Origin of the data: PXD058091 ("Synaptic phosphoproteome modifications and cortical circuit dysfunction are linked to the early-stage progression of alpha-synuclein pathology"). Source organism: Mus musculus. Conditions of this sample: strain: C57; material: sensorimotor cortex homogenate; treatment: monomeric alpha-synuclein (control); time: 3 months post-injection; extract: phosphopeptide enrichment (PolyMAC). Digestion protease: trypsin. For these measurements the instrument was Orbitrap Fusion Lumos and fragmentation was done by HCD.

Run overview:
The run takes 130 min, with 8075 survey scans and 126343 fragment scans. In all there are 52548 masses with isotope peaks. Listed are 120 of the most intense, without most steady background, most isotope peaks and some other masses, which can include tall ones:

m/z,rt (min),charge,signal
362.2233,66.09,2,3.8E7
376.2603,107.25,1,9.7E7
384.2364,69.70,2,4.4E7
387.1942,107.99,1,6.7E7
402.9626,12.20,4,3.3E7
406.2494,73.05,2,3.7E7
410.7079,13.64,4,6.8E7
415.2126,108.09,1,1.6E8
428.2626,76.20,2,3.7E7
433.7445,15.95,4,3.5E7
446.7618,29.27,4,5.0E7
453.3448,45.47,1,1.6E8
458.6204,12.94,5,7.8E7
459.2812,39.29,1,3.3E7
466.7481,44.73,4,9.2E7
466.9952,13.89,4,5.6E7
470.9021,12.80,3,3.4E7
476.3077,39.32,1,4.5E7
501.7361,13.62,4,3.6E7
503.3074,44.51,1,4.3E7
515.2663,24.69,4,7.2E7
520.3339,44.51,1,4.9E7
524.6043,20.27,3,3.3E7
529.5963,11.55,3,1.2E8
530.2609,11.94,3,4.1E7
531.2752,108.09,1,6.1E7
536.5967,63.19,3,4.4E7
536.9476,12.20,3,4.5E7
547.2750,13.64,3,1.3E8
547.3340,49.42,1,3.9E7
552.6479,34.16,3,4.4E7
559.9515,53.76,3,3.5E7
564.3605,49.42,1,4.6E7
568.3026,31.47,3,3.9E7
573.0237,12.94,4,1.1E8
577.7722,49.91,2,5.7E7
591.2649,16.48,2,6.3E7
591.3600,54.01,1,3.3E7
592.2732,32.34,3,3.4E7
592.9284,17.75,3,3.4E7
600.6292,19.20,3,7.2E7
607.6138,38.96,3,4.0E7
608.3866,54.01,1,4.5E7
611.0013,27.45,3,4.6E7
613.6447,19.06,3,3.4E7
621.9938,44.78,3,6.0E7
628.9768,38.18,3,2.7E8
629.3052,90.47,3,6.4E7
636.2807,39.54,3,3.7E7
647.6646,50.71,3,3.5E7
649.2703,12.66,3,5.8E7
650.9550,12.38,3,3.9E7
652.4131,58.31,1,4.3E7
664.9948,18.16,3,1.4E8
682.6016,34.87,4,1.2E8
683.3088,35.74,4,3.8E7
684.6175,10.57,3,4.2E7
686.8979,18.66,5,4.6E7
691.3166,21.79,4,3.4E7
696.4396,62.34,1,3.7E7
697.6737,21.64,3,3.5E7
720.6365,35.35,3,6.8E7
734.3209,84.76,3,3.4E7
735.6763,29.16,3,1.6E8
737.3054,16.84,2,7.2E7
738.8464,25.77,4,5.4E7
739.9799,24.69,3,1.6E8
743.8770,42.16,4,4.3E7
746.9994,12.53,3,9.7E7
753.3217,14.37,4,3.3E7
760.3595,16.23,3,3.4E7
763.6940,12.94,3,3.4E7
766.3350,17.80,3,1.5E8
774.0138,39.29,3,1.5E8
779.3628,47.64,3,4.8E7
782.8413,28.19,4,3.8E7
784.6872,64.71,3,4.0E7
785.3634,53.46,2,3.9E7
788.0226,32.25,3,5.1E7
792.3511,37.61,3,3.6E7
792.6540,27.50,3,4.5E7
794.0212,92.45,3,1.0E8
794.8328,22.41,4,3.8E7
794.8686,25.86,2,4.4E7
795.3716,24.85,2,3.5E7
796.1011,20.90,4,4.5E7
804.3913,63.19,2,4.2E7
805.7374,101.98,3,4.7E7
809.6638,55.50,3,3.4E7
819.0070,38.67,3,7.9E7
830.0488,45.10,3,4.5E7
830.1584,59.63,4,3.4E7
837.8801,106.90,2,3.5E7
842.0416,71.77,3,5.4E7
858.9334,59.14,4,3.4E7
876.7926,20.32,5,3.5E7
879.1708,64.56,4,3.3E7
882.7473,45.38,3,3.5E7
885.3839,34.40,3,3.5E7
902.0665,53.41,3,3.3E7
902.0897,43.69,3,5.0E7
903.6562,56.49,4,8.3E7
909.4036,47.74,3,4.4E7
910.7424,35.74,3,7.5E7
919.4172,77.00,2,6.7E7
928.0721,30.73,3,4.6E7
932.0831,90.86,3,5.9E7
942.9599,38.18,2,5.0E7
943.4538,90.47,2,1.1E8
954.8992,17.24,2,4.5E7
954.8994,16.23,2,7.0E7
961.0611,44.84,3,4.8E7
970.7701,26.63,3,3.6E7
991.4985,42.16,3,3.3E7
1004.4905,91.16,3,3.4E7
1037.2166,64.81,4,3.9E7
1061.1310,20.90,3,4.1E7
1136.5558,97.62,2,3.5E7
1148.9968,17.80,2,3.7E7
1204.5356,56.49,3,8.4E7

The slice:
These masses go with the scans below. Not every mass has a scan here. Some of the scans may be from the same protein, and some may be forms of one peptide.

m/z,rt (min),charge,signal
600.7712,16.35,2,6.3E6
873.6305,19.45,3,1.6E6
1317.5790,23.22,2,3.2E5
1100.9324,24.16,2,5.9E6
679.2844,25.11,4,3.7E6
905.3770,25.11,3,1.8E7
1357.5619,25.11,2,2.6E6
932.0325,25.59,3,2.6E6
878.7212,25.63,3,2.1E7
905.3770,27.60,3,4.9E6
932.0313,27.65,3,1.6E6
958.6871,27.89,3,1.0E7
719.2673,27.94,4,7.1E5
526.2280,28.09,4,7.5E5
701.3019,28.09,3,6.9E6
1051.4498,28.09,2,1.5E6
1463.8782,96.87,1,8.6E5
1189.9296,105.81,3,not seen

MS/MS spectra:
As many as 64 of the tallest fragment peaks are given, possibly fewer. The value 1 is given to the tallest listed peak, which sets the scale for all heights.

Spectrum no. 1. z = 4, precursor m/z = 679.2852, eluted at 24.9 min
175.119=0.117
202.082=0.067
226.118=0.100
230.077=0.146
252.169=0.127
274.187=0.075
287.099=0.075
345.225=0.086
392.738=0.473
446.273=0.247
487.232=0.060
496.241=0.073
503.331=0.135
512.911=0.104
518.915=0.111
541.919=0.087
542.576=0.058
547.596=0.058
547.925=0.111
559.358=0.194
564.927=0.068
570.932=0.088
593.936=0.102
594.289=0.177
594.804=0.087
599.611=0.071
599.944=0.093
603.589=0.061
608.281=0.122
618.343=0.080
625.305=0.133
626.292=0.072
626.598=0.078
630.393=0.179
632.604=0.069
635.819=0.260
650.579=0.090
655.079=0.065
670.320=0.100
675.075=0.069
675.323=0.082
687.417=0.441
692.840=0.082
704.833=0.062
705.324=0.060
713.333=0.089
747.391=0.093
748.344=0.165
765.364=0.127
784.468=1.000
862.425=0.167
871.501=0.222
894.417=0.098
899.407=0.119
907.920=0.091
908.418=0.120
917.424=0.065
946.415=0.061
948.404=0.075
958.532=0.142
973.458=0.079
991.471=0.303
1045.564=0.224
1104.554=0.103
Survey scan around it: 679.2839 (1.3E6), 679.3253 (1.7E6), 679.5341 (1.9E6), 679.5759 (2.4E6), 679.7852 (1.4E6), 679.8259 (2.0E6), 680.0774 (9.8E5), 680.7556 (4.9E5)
Possible peptides:
1. NDGVKESSES(ph)TNTT(ph)IEDEDTKVR | 0.15
2. NDGVKESSES(ph)T(ph)NTTIEDEDTKVR | 0.15
3. NDGVKESSES(ph)TNT(ph)TIEDEDTKVR | 0.10
4. NDGVKESSEST(ph)NTT(ph)IEDEDTKVR | 0.10
Localization is not certain.
Matched peaks for the leading candidate:
ion	m/z
y1+	175.119
a2+	202.082
b2+	230.077
y4++	252.169
y2+	274.187
b3+	287.099
y8-H2O++	487.232
y8++	496.241
y4+	503.331
y7+	862.425
b9+	946.415
y8-H2O+	973.458
y8+	991.471
y9+	1104.554

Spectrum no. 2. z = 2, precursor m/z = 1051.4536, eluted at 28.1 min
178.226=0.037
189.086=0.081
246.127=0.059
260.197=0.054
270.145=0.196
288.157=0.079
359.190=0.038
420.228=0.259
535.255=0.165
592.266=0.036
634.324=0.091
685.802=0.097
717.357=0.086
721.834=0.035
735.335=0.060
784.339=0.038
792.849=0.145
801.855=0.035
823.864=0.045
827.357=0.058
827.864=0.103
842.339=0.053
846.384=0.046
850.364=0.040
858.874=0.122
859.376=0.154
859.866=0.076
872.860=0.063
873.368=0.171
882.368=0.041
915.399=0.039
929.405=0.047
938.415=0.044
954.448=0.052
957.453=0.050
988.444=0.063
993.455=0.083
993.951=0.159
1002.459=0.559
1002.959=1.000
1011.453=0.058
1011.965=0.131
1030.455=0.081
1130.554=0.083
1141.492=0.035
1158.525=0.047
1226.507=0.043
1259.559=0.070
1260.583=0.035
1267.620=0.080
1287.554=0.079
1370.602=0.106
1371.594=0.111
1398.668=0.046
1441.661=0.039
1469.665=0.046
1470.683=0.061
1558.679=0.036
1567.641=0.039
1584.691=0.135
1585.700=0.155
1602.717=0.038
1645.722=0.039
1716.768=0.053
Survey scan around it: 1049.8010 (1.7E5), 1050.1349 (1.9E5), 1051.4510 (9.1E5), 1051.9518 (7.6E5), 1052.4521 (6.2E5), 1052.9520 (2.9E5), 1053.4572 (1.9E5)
Possible peptides:
1. STVASC(cam)MHRQET(ph)VDC(cam)LK | 0.99
Matched peaks:
ion	m/z
b2+	189.086
y2+	260.197
b3-H2O+	270.145
b3+	288.157
b4+	359.190
y3+	420.228
y4+	535.255
y5+	634.324
b12-H3PO4++	685.802
y6-H3PO4+	717.357
b13-H3PO4++	735.335
b14-H3PO4++	792.849
y14-H3PO4++	858.874
y14-H3PO4++ iso1	859.376
b15-H3PO4++	872.860
b16-H3PO4++	929.405
precursor-H3PO4++	1002.459
precursor-H3PO4++ iso1	1002.959
b9+	1030.455
y9-H3PO4+	1130.554
b10-NH3+	1141.492
b10+	1158.525
a11+	1259.559
y10-H3PO4+	1267.620
b11+	1287.554
b12-H3PO4+	1370.602
b12-H3PO4+ iso1	1371.594
y11-H3PO4+	1398.668
b13-H3PO4+	1469.665
y12-H3PO4+	1558.679
b13+	1567.641
b14-H3PO4+	1584.691
b14-H3PO4+ iso1	1585.700
y13-H3PO4+	1645.722
y14-H3PO4+	1716.768

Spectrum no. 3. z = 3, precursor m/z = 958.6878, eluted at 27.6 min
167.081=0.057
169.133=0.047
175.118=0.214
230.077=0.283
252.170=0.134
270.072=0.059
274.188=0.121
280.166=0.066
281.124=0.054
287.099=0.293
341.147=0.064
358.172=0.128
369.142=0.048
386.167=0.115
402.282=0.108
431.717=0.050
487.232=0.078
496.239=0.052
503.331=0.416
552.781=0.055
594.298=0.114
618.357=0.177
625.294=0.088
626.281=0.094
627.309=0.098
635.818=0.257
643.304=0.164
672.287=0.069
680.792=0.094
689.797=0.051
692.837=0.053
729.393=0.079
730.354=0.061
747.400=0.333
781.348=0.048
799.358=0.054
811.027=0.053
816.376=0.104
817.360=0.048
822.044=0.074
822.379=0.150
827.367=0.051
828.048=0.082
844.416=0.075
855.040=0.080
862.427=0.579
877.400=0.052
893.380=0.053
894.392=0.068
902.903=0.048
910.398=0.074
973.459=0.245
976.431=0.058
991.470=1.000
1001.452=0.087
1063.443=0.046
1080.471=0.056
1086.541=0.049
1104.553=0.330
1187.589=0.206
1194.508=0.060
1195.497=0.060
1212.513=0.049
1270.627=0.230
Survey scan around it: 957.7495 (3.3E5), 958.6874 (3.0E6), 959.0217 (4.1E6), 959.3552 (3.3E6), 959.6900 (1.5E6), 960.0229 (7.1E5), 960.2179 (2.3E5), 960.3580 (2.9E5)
Possible peptides:
1. NDGVKESS(ph)ES(ph)T(ph)NTT(ph)IEDEDTKVR | 0.25
2. NDGVKES(ph)SES(ph)T(ph)NTT(ph)IEDEDTKVR | 0.15
3. NDGVKESSES(ph)T(ph)NT(ph)T(ph)IEDEDTKVR | 0.15
4. NDGVKESS(ph)ES(ph)TNT(ph)T(ph)IEDEDTKVR | 0.10
Localization is not certain.
Matched peaks for the leading candidate:
ion	m/z
y1+	175.118
b2+	230.077
y4++	252.170
b3-NH3+	270.072
y2+	274.188
b3+	287.099
a4+	358.172
b4-NH3+	369.142
b4+	386.167
y3+	402.282
y7++	431.717
y8-H2O++	487.232
y8++	496.239
y4+	503.331
y9++	552.781
y10-H3PO4++	594.298
y5+	618.357
b6-H2O+	625.294
b6-NH3+	626.281
b6+	643.304
y6-H2O+	729.393
y6+	747.400
b8-H3PO4+	799.358
y7-H2O+	844.416
y7+	862.427
y8-H2O+	973.459
y8+	991.470
y9-H2O+	1086.541
y9+	1104.553
y10-H3PO4+	1187.589

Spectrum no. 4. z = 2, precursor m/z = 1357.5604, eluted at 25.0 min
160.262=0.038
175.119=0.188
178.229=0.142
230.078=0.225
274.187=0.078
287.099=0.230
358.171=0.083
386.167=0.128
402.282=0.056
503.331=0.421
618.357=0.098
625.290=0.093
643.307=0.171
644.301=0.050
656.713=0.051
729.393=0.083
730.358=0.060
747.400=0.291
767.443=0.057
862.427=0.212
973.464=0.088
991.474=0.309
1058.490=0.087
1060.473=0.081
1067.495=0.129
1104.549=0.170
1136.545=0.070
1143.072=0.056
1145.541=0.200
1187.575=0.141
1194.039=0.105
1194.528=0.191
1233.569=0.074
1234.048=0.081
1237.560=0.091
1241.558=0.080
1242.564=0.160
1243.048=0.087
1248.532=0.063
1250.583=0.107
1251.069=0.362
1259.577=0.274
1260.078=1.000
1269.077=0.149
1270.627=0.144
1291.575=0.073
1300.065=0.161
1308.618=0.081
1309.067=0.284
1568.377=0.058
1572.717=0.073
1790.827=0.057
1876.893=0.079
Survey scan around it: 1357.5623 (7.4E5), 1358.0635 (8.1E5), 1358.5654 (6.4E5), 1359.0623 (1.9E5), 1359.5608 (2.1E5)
Possible peptides:
1. NDGVKESSESTNT(ph)T(ph)IEDEDTKVR | 0.15
2. NDGVKES(ph)SESTNTT(ph)IEDEDTKVR | 0.10
3. NDGVKESS(ph)ESTNTT(ph)IEDEDTKVR | 0.10
4. NDGVKESSES(ph)TNTT(ph)IEDEDTKVR | 0.10
Localization is not certain.
Matched peaks for the leading candidate:
ion	m/z
y1+	175.119
b2+	230.078
y2+	274.187
b3+	287.099
a4+	358.171
b4+	386.167
y3+	402.282
y4+	503.331
y5+	618.357
b6-H2O+	625.290
b6+	643.307
y6-H2O+	729.393
y6+	747.400
y7+	862.427
y8-H2O+	973.464
y8+	991.474
y9+	1104.549
y21-H3PO4++	1194.039
b12+	1248.532

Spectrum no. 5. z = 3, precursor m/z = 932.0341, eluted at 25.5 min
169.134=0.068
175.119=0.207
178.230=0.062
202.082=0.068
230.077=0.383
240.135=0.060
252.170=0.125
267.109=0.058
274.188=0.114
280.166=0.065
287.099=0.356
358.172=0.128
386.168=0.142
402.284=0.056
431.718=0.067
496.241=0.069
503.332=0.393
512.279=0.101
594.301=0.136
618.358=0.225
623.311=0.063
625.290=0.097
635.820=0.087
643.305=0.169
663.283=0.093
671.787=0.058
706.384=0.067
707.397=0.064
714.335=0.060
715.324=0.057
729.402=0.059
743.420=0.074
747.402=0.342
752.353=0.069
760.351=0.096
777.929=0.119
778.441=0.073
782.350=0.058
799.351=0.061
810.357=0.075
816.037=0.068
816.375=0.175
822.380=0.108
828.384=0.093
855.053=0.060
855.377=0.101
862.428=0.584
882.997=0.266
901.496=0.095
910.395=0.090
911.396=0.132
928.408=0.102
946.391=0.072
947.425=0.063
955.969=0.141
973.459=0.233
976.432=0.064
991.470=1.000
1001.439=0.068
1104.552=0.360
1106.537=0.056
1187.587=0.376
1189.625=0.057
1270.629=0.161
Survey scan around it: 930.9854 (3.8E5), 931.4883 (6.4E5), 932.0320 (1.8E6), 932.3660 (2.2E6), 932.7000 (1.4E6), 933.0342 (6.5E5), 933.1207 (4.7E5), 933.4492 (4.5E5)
Possible peptides:
1. NDGVKESS(ph)ES(ph)TNTT(ph)IEDEDTKVR | 0.20
2. NDGVKES(ph)SES(ph)TNTT(ph)IEDEDTKVR | 0.20
3. NDGVKESS(ph)EST(ph)NTT(ph)IEDEDTKVR | 0.15
4. NDGVKES(ph)SEST(ph)NTT(ph)IEDEDTKVR | 0.10
Localization is not certain.
Matched peaks for the leading candidate:
ion	m/z
y1+	175.119
a2+	202.082
b2+	230.077
y4++	252.170
y2+	274.188
b3+	287.099
a4+	358.172
b4+	386.168
y3+	402.284
y7++	431.718
y8++	496.241
y4+	503.332
y10-H3PO4++	594.301
y5+	618.358
b6-H2O+	625.290
b6+	643.305
y6+	747.402
y7+	862.428
b9-H3PO4+	928.408
y8-H2O+	973.459
y8+	991.470
y9+	1104.552
y10-H3PO4+	1187.587

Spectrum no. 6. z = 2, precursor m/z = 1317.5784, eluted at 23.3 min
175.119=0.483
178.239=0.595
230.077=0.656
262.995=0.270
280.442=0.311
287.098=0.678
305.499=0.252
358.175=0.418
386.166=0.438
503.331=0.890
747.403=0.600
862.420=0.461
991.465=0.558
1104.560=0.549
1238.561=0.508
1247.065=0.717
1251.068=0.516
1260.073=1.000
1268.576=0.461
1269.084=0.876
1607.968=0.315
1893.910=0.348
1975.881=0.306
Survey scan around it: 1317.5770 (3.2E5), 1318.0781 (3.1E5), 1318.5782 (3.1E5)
Possible peptides:
1. NDGVKESSES(ph)TNTTIEDEDTKVR | 0.25
2. NDGVKES(ph)SESTNTTIEDEDTKVR | 0.20
3. NDGVKESS(ph)ESTNTTIEDEDTKVR | 0.20
4. NDGVKESSEST(ph)NTTIEDEDTKVR | 0.10
Localization is not certain.
Matched peaks for the leading candidate:
ion	m/z
y1+	175.119
b2+	230.077
b3+	287.098
a4+	358.175
b4+	386.166
y4+	503.331
y6+	747.403
y7+	862.420
y8+	991.465
y9+	1104.560
precursor-H3PO4++	1268.576
precursor-H3PO4++ iso1	1269.084

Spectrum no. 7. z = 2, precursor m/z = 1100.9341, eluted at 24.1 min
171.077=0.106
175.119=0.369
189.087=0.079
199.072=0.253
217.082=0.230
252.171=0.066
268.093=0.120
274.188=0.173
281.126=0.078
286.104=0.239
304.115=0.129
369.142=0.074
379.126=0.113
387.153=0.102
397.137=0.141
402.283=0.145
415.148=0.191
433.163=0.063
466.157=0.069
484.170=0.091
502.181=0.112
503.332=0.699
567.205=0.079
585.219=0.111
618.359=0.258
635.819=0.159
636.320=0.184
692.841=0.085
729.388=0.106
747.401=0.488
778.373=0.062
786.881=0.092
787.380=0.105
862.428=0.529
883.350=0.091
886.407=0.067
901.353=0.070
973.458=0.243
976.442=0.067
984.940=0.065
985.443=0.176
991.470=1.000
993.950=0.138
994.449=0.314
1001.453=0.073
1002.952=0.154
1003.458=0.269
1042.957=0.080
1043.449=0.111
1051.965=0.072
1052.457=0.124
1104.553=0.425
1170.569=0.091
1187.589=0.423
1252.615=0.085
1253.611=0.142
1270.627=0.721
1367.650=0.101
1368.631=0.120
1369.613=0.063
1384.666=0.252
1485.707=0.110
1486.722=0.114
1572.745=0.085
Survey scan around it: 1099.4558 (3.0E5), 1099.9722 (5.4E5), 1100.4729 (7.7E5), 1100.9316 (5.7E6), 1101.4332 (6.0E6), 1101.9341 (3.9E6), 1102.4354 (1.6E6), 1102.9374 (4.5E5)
Possible peptides:
1. ESSES(ph)TNTT(ph)IEDEDTKVR | 0.50
2. ESSEST(ph)NTT(ph)IEDEDTKVR | 0.35
3. ESSESTNT(ph)T(ph)IEDEDTKVR | 0.05
Localization is not certain.
Matched peaks for the leading candidate:
ion	m/z
y1+	175.119
a2+	189.087
b2-H2O+	199.072
b2+	217.082
y2+	274.188
b3-H2O+	286.104
b3+	304.115
y3+	402.283
b4-H2O+	415.148
b5-H3PO4+	502.181
y4+	503.332
y5+	618.359
y6-H2O+	729.388
y6+	747.401
y7+	862.428
y8-H2O+	973.458
y8+	991.470
y9+	1104.553
y10-H3PO4+	1187.589

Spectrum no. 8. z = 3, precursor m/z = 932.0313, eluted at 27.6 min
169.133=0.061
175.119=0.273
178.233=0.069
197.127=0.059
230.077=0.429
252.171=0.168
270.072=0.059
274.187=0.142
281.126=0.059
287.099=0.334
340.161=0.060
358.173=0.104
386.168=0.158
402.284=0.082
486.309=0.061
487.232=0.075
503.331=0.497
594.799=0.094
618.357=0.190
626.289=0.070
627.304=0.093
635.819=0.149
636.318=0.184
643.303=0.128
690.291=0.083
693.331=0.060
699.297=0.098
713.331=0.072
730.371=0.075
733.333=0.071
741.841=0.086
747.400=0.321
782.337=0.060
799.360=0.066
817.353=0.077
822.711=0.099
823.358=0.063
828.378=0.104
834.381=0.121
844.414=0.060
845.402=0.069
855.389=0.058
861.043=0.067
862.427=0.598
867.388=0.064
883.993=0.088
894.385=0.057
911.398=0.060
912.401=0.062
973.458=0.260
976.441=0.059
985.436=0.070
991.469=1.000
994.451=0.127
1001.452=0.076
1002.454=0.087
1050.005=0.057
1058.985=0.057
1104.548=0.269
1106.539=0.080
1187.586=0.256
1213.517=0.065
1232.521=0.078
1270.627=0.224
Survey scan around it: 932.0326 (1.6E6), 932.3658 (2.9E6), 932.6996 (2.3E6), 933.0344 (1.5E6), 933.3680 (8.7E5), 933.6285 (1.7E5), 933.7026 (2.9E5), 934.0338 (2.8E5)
Possible peptides:
1. NDGVKESS(ph)ES(ph)TNTT(ph)IEDEDTKVR | 0.15
2. NDGVKES(ph)SES(ph)TNTT(ph)IEDEDTKVR | 0.10
3. NDGVKESSES(ph)T(ph)NTT(ph)IEDEDTKVR | 0.10
4. NDGVKESS(ph)EST(ph)NTT(ph)IEDEDTKVR | 0.10
Localization is not certain.
Matched peaks for the leading candidate:
ion	m/z
y1+	175.119
b2+	230.077
y4++	252.171
b3-NH3+	270.072
y2+	274.187
b3+	287.099
a4+	358.173
b4+	386.168
y3+	402.284
y4-NH3+	486.309
y8-H2O++	487.232
y4+	503.331
y5+	618.357
b6+	643.303
y6-NH3+	730.371
y6+	747.400
b8-H3PO4+	799.360
y7-H2O+	844.414
y7-NH3+	845.402
y7+	862.427
y8-H2O+	973.458
y8+	991.469
y9+	1104.548
y10-H3PO4+	1187.586

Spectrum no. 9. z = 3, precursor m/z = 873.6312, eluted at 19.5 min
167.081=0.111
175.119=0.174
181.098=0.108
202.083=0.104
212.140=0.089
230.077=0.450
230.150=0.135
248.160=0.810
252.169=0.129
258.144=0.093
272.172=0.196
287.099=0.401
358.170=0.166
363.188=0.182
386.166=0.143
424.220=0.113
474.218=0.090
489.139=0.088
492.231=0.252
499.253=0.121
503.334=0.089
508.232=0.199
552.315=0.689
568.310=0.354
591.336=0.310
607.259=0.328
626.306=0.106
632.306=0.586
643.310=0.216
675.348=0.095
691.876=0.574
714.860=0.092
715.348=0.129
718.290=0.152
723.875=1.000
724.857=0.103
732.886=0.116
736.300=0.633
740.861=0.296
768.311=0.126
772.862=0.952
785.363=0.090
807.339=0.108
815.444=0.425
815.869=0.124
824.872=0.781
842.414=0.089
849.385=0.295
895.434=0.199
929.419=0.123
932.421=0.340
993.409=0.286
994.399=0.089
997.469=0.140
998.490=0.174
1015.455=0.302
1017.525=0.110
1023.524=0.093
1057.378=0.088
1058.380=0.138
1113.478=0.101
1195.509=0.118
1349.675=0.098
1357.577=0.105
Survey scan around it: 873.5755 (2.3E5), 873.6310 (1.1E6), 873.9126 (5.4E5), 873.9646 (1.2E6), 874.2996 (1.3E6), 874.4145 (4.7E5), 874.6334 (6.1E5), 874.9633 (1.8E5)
Possible peptides:
1. NDGVKES(ph)S(ph)ES(ph)TNTT(ph)IEDEDTK | 0.15
2. NDGVKES(ph)S(ph)EST(ph)NTT(ph)IEDEDTK | 0.15
3. NDGVKES(ph)SES(ph)T(ph)NTT(ph)IEDEDTK | 0.10
4. NDGVKESS(ph)ES(ph)T(ph)NTT(ph)IEDEDTK | 0.10
Localization is not certain.
Matched peaks for the leading candidate:
ion	m/z
a2+	202.083
b2+	230.077
y2-H2O+	230.150
y2+	248.160
b3+	287.099
a4+	358.170
y3+	363.188
b4+	386.166
y4-H2O+	474.218
y4+	492.231
y5+	607.259
b6+	643.310
y6-H2O+	718.290
y6+	736.300
y7+	849.385
y8-H3PO4+	932.421

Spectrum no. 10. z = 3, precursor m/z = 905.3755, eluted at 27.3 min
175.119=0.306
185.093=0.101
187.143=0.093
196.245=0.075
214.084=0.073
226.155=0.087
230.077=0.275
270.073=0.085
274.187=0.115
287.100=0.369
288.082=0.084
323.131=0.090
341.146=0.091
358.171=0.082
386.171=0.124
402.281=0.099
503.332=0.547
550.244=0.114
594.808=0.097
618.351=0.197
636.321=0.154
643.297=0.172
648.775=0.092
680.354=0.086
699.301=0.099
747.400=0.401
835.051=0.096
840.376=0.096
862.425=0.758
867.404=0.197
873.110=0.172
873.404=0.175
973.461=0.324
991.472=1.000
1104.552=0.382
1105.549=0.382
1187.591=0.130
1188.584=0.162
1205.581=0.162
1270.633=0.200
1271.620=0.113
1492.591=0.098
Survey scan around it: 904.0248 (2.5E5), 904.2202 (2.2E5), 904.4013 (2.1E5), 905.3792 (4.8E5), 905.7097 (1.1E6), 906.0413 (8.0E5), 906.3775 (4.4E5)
Possible peptides:
1. NDGVKESS(ph)ES(ph)TNTTIEDEDTKVR | 0.15
2. NDGVKES(ph)S(ph)ESTNTTIEDEDTKVR | 0.15
3. NDGVKES(ph)SES(ph)TNTTIEDEDTKVR | 0.15
4. NDGVKESSES(ph)T(ph)NTTIEDEDTKVR | 0.10
Localization is not certain.
Matched peaks for the leading candidate:
ion	m/z
y1+	175.119
b2+	230.077
b3-NH3+	270.073
y2+	274.187
b3+	287.100
a4+	358.171
b4+	386.171
y3+	402.281
y4+	503.332
y5+	618.351
b6+	643.297
y6+	747.400
y7+	862.425
y8-H2O+	973.461
y8+	991.472
y9+	1104.552
y9+ iso1	1105.549
y10-H2O+	1187.591
y10-NH3+	1188.584
y10+	1205.581

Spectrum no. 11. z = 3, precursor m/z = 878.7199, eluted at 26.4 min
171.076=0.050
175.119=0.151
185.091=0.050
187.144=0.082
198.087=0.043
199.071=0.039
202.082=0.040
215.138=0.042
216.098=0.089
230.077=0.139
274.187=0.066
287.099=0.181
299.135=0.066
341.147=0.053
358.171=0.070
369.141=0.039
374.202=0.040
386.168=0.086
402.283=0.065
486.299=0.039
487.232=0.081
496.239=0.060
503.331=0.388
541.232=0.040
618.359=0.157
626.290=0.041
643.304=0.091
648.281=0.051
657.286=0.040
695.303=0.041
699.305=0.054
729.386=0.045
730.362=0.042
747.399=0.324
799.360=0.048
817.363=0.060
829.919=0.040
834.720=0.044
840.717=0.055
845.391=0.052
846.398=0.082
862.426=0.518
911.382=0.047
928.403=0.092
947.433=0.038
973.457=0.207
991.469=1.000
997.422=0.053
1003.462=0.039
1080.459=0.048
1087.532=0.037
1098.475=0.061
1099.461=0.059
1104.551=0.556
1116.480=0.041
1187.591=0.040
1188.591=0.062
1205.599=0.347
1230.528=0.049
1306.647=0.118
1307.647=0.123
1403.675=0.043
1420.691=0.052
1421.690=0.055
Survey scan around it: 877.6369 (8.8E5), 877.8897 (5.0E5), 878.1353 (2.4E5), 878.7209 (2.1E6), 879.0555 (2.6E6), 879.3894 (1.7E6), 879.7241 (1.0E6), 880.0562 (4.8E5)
Possible peptides:
1. NDGVKESS(ph)ESTNTTIEDEDTKVR | 0.35
2. NDGVKES(ph)SESTNTTIEDEDTKVR | 0.30
3. NDGVKESSES(ph)TNTTIEDEDTKVR | 0.25
4. NDGVKESSEST(ph)NTTIEDEDTKVR | 0.05
Localization is not certain.
Matched peaks for the leading candidate:
ion	m/z
y1+	175.119
int. TI-CO	187.144
int. TN-H2O	198.087
a2+	202.082
int. TI	215.138
int. TN	216.098
b2+	230.077
y2+	274.187
b3+	287.099
a4+	358.171
b4-NH3+	369.141
y6++	374.202
b4+	386.168
y3+	402.283
y4-NH3+	486.299
y8-H2O++	487.232
y8++	496.239
y4+	503.331
y5+	618.359
b6+	643.304
y6-H2O+	729.386
y6+	747.399
b8-H3PO4+	799.360
y7-NH3+	845.391
y7+	862.426
b9-H3PO4+	928.403
y17-H3PO4++	947.433
y8-H2O+	973.457
y8+	991.469
y9-NH3+	1087.532
y9+	1104.551
b11-H3PO4+	1116.480
y10-H2O+	1187.591
y10+	1205.599
b22++	1230.528
y11+	1306.647
y11+ iso1	1307.647
y12-NH3+	1403.675
y12+	1420.691
y12+ iso1	1421.690

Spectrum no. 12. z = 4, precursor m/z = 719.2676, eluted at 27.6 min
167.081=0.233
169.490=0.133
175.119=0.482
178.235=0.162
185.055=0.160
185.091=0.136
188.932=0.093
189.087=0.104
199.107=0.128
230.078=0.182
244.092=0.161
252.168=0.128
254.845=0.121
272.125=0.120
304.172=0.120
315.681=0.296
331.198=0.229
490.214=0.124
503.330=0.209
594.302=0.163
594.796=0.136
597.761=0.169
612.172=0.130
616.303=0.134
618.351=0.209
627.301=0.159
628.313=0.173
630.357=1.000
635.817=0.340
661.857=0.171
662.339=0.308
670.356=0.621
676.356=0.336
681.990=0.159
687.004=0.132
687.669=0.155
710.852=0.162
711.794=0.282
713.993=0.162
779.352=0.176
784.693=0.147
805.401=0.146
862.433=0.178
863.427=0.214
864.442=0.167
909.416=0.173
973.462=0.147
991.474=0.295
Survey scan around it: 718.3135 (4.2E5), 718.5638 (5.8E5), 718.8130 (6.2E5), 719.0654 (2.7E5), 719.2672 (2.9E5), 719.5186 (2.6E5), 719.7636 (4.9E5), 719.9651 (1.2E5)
Possible peptides:
1. NDGVKES(ph)S(ph)ES(ph)TNTT(ph)IEDEDTKVR | 0.15
2. NDGVKES(ph)S(ph)EST(ph)NTT(ph)IEDEDTKVR | 0.10
3. NDGVKES(ph)SES(ph)T(ph)NTT(ph)IEDEDTKVR | 0.10
4. NDGVKESS(ph)ES(ph)T(ph)NTT(ph)IEDEDTKVR | 0.10
Localization is not certain.
Matched peaks for the leading candidate:
ion	m/z
y1+	175.119
b2+	230.078
y4++	252.168
y4+	503.330
y10-H3PO4++	594.302
y5+	618.351
y7+	862.433
y8-H2O+	973.462
y8+	991.474

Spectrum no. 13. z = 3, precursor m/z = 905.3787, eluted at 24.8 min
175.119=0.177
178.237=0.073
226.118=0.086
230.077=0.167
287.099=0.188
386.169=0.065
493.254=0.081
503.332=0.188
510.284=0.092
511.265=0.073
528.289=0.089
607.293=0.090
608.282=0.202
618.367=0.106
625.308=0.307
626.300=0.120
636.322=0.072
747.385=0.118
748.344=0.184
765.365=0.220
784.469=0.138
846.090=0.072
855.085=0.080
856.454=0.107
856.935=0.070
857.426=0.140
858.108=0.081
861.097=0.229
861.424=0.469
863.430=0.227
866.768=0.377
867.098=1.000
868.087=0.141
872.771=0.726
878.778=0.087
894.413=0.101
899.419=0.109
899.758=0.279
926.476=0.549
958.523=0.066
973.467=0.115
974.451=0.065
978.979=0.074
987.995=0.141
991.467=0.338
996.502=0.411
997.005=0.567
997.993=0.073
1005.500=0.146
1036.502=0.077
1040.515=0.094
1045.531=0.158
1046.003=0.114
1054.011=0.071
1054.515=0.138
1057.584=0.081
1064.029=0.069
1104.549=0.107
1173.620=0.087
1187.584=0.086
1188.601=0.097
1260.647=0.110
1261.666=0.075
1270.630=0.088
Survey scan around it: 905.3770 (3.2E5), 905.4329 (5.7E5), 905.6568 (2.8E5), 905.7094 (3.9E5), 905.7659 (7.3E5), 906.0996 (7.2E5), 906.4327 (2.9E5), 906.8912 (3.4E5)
Possible peptides:
1. NDGVKESSES(ph)TNTT(ph)IEDEDTKVR | 0.10
2. NDGVKES(ph)SESTNTT(ph)IEDEDTKVR | 0.10
3. NDGVKES(ph)S(ph)ESTNTTIEDEDTKVR | 0.10
4. NDGVKESS(ph)ESTNTT(ph)IEDEDTKVR | 0.10
Localization is not certain.
Matched peaks for the leading candidate:
ion	m/z
y1+	175.119
b2+	230.077
b3+	287.099
b4+	386.169
y4+	503.332
y5+	618.367
y6+	747.385
y8-H2O+	973.467
y8-NH3+	974.451
y8+	991.467
y9+	1104.549
y10-H3PO4+	1187.584

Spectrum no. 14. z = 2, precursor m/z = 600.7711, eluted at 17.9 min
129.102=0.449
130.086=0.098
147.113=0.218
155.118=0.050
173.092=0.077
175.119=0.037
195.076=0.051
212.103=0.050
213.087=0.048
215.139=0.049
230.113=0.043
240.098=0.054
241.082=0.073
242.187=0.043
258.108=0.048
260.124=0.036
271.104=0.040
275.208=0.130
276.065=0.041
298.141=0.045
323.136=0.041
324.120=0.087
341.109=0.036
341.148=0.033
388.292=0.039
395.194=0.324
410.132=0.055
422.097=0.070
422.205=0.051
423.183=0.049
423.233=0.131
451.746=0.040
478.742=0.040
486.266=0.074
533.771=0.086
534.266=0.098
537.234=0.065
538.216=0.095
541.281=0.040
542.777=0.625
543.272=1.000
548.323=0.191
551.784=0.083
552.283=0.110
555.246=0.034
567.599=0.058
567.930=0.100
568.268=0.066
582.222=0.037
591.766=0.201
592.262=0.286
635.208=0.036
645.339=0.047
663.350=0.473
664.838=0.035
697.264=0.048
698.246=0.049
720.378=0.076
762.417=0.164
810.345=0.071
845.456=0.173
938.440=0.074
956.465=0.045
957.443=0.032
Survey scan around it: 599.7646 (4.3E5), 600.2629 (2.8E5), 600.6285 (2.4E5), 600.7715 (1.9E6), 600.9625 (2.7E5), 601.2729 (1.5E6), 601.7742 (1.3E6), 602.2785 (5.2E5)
Possible peptides:
1. QET(ph)VDC(cam)LKK | 0.99
Matched peaks:
ion	m/z
y1-H2O+	129.102
y1-NH3+	130.086
y1+	147.113
a2+	230.113
b2-H2O+	240.098
b2-NH3+	241.082
b2+	258.108
y2+	275.208
b3-H3PO4+	341.148
y3+	388.292
int. ET(ph)V	410.132
b3-NH3+	422.097
y7-H3PO4++	423.233
y4+	548.323
precursor-H3PO4++	551.784
precursor-H3PO4++ iso1	552.283
b5-H3PO4+	555.246
precursor-H2O++	591.766
precursor-NH3++	592.262
b5-H2O+	635.208
y5-H2O+	645.339
y5+	663.350
y6+	762.417
y7-H3PO4+	845.456

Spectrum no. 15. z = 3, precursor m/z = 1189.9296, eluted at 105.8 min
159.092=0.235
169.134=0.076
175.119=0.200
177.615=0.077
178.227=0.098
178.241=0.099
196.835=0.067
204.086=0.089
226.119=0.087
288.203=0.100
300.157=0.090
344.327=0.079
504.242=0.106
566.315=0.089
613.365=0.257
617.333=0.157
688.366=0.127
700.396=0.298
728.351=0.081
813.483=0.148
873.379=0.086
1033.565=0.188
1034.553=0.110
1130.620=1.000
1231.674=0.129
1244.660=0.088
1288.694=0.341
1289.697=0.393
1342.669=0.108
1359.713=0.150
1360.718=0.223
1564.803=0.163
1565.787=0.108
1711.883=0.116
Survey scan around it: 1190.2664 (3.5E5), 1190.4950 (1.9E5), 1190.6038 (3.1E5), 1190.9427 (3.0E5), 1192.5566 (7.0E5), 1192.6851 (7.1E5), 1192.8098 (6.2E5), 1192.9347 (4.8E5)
Possible peptides:
1. LADFGLAIEVEGEQQAWFGFAGTPGYLSPEVLR | 0.90
Matched peaks:
ion	m/z
W immonium	159.092
y1+	175.119
y2+	288.203
b3+	300.157
b5+	504.242
y5+	613.365
b6+	617.333
b7+	688.366
y6+	700.396
y7+	813.483
y9+	1033.565
y10+	1130.620
y11+	1231.674
y12+	1288.694
y12+ iso1	1289.697
y13+	1359.713
y13+ iso1	1360.718

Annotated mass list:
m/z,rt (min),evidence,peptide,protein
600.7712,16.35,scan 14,QET(ph)VDC(cam)LKK,Camk2a (or a close relative)
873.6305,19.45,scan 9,NDGVKES(ph)S(ph)ES(ph)TNTT(ph)IEDEDTK (only a guess),"Camk2a, if the peptide is right"
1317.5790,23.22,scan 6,NDGVKESSES(ph)TNTTIEDEDTKVR (only a guess),"Camk2a, if the peptide is right"
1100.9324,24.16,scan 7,ESSES(ph)TNTT(ph)IEDEDTKVR (site uncertain),Camk2a
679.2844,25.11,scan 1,NDGVKESSES(ph)TNTT(ph)IEDEDTKVR (only a guess),"Camk2a, if the peptide is right"
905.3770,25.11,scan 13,NDGVKESSES(ph)TNTT(ph)IEDEDTKVR (only a guess),"Camk2a, if the peptide is right"
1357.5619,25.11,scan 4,NDGVKESSESTNT(ph)T(ph)IEDEDTKVR (only a guess),"Camk2a, if the peptide is right"
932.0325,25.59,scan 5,NDGVKESS(ph)ES(ph)TNTT(ph)IEDEDTKVR (only a guess),"Camk2a, if the peptide is right"
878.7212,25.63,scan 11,NDGVKESS(ph)ESTNTTIEDEDTKVR (site uncertain),Camk2a
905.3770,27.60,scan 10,NDGVKESS(ph)ES(ph)TNTTIEDEDTKVR (only a guess),"Camk2a, if the peptide is right"
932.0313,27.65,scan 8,NDGVKESS(ph)ES(ph)TNTT(ph)IEDEDTKVR (only a guess),"Camk2a, if the peptide is right"
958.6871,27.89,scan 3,NDGVKESS(ph)ES(ph)T(ph)NTT(ph)IEDEDTKVR (only a guess),"Camk2a, if the peptide is right"
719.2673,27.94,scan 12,NDGVKES(ph)S(ph)ES(ph)TNTT(ph)IEDEDTKVR (only a guess),"Camk2a, if the peptide is right"
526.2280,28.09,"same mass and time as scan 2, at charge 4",STVASC(cam)MHRQET(ph)VDC(cam)LK,Camk2a
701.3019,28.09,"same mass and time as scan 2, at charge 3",STVASC(cam)MHRQET(ph)VDC(cam)LK,Camk2a
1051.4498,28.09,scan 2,STVASC(cam)MHRQET(ph)VDC(cam)LK,Camk2a
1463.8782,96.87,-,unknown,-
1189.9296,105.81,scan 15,LADFGLAIEVEGEQQAWFGFAGTPGYLSPEVLR,Camk2a

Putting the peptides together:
- Scans 2, 7, 11, 14 and 15: 5 peptides of Calcium/calmodulin-dependent protein kinase type II subunit alpha (Camk2a, P11798). These scans cover residues 154-186, 275-292 and 324-346 of its 478 residues. 1 of the peptides could also come from a close relative. Scans 1, 3, 4, 5, 6, 8, 9, 10, 12 and 13 may belong here too.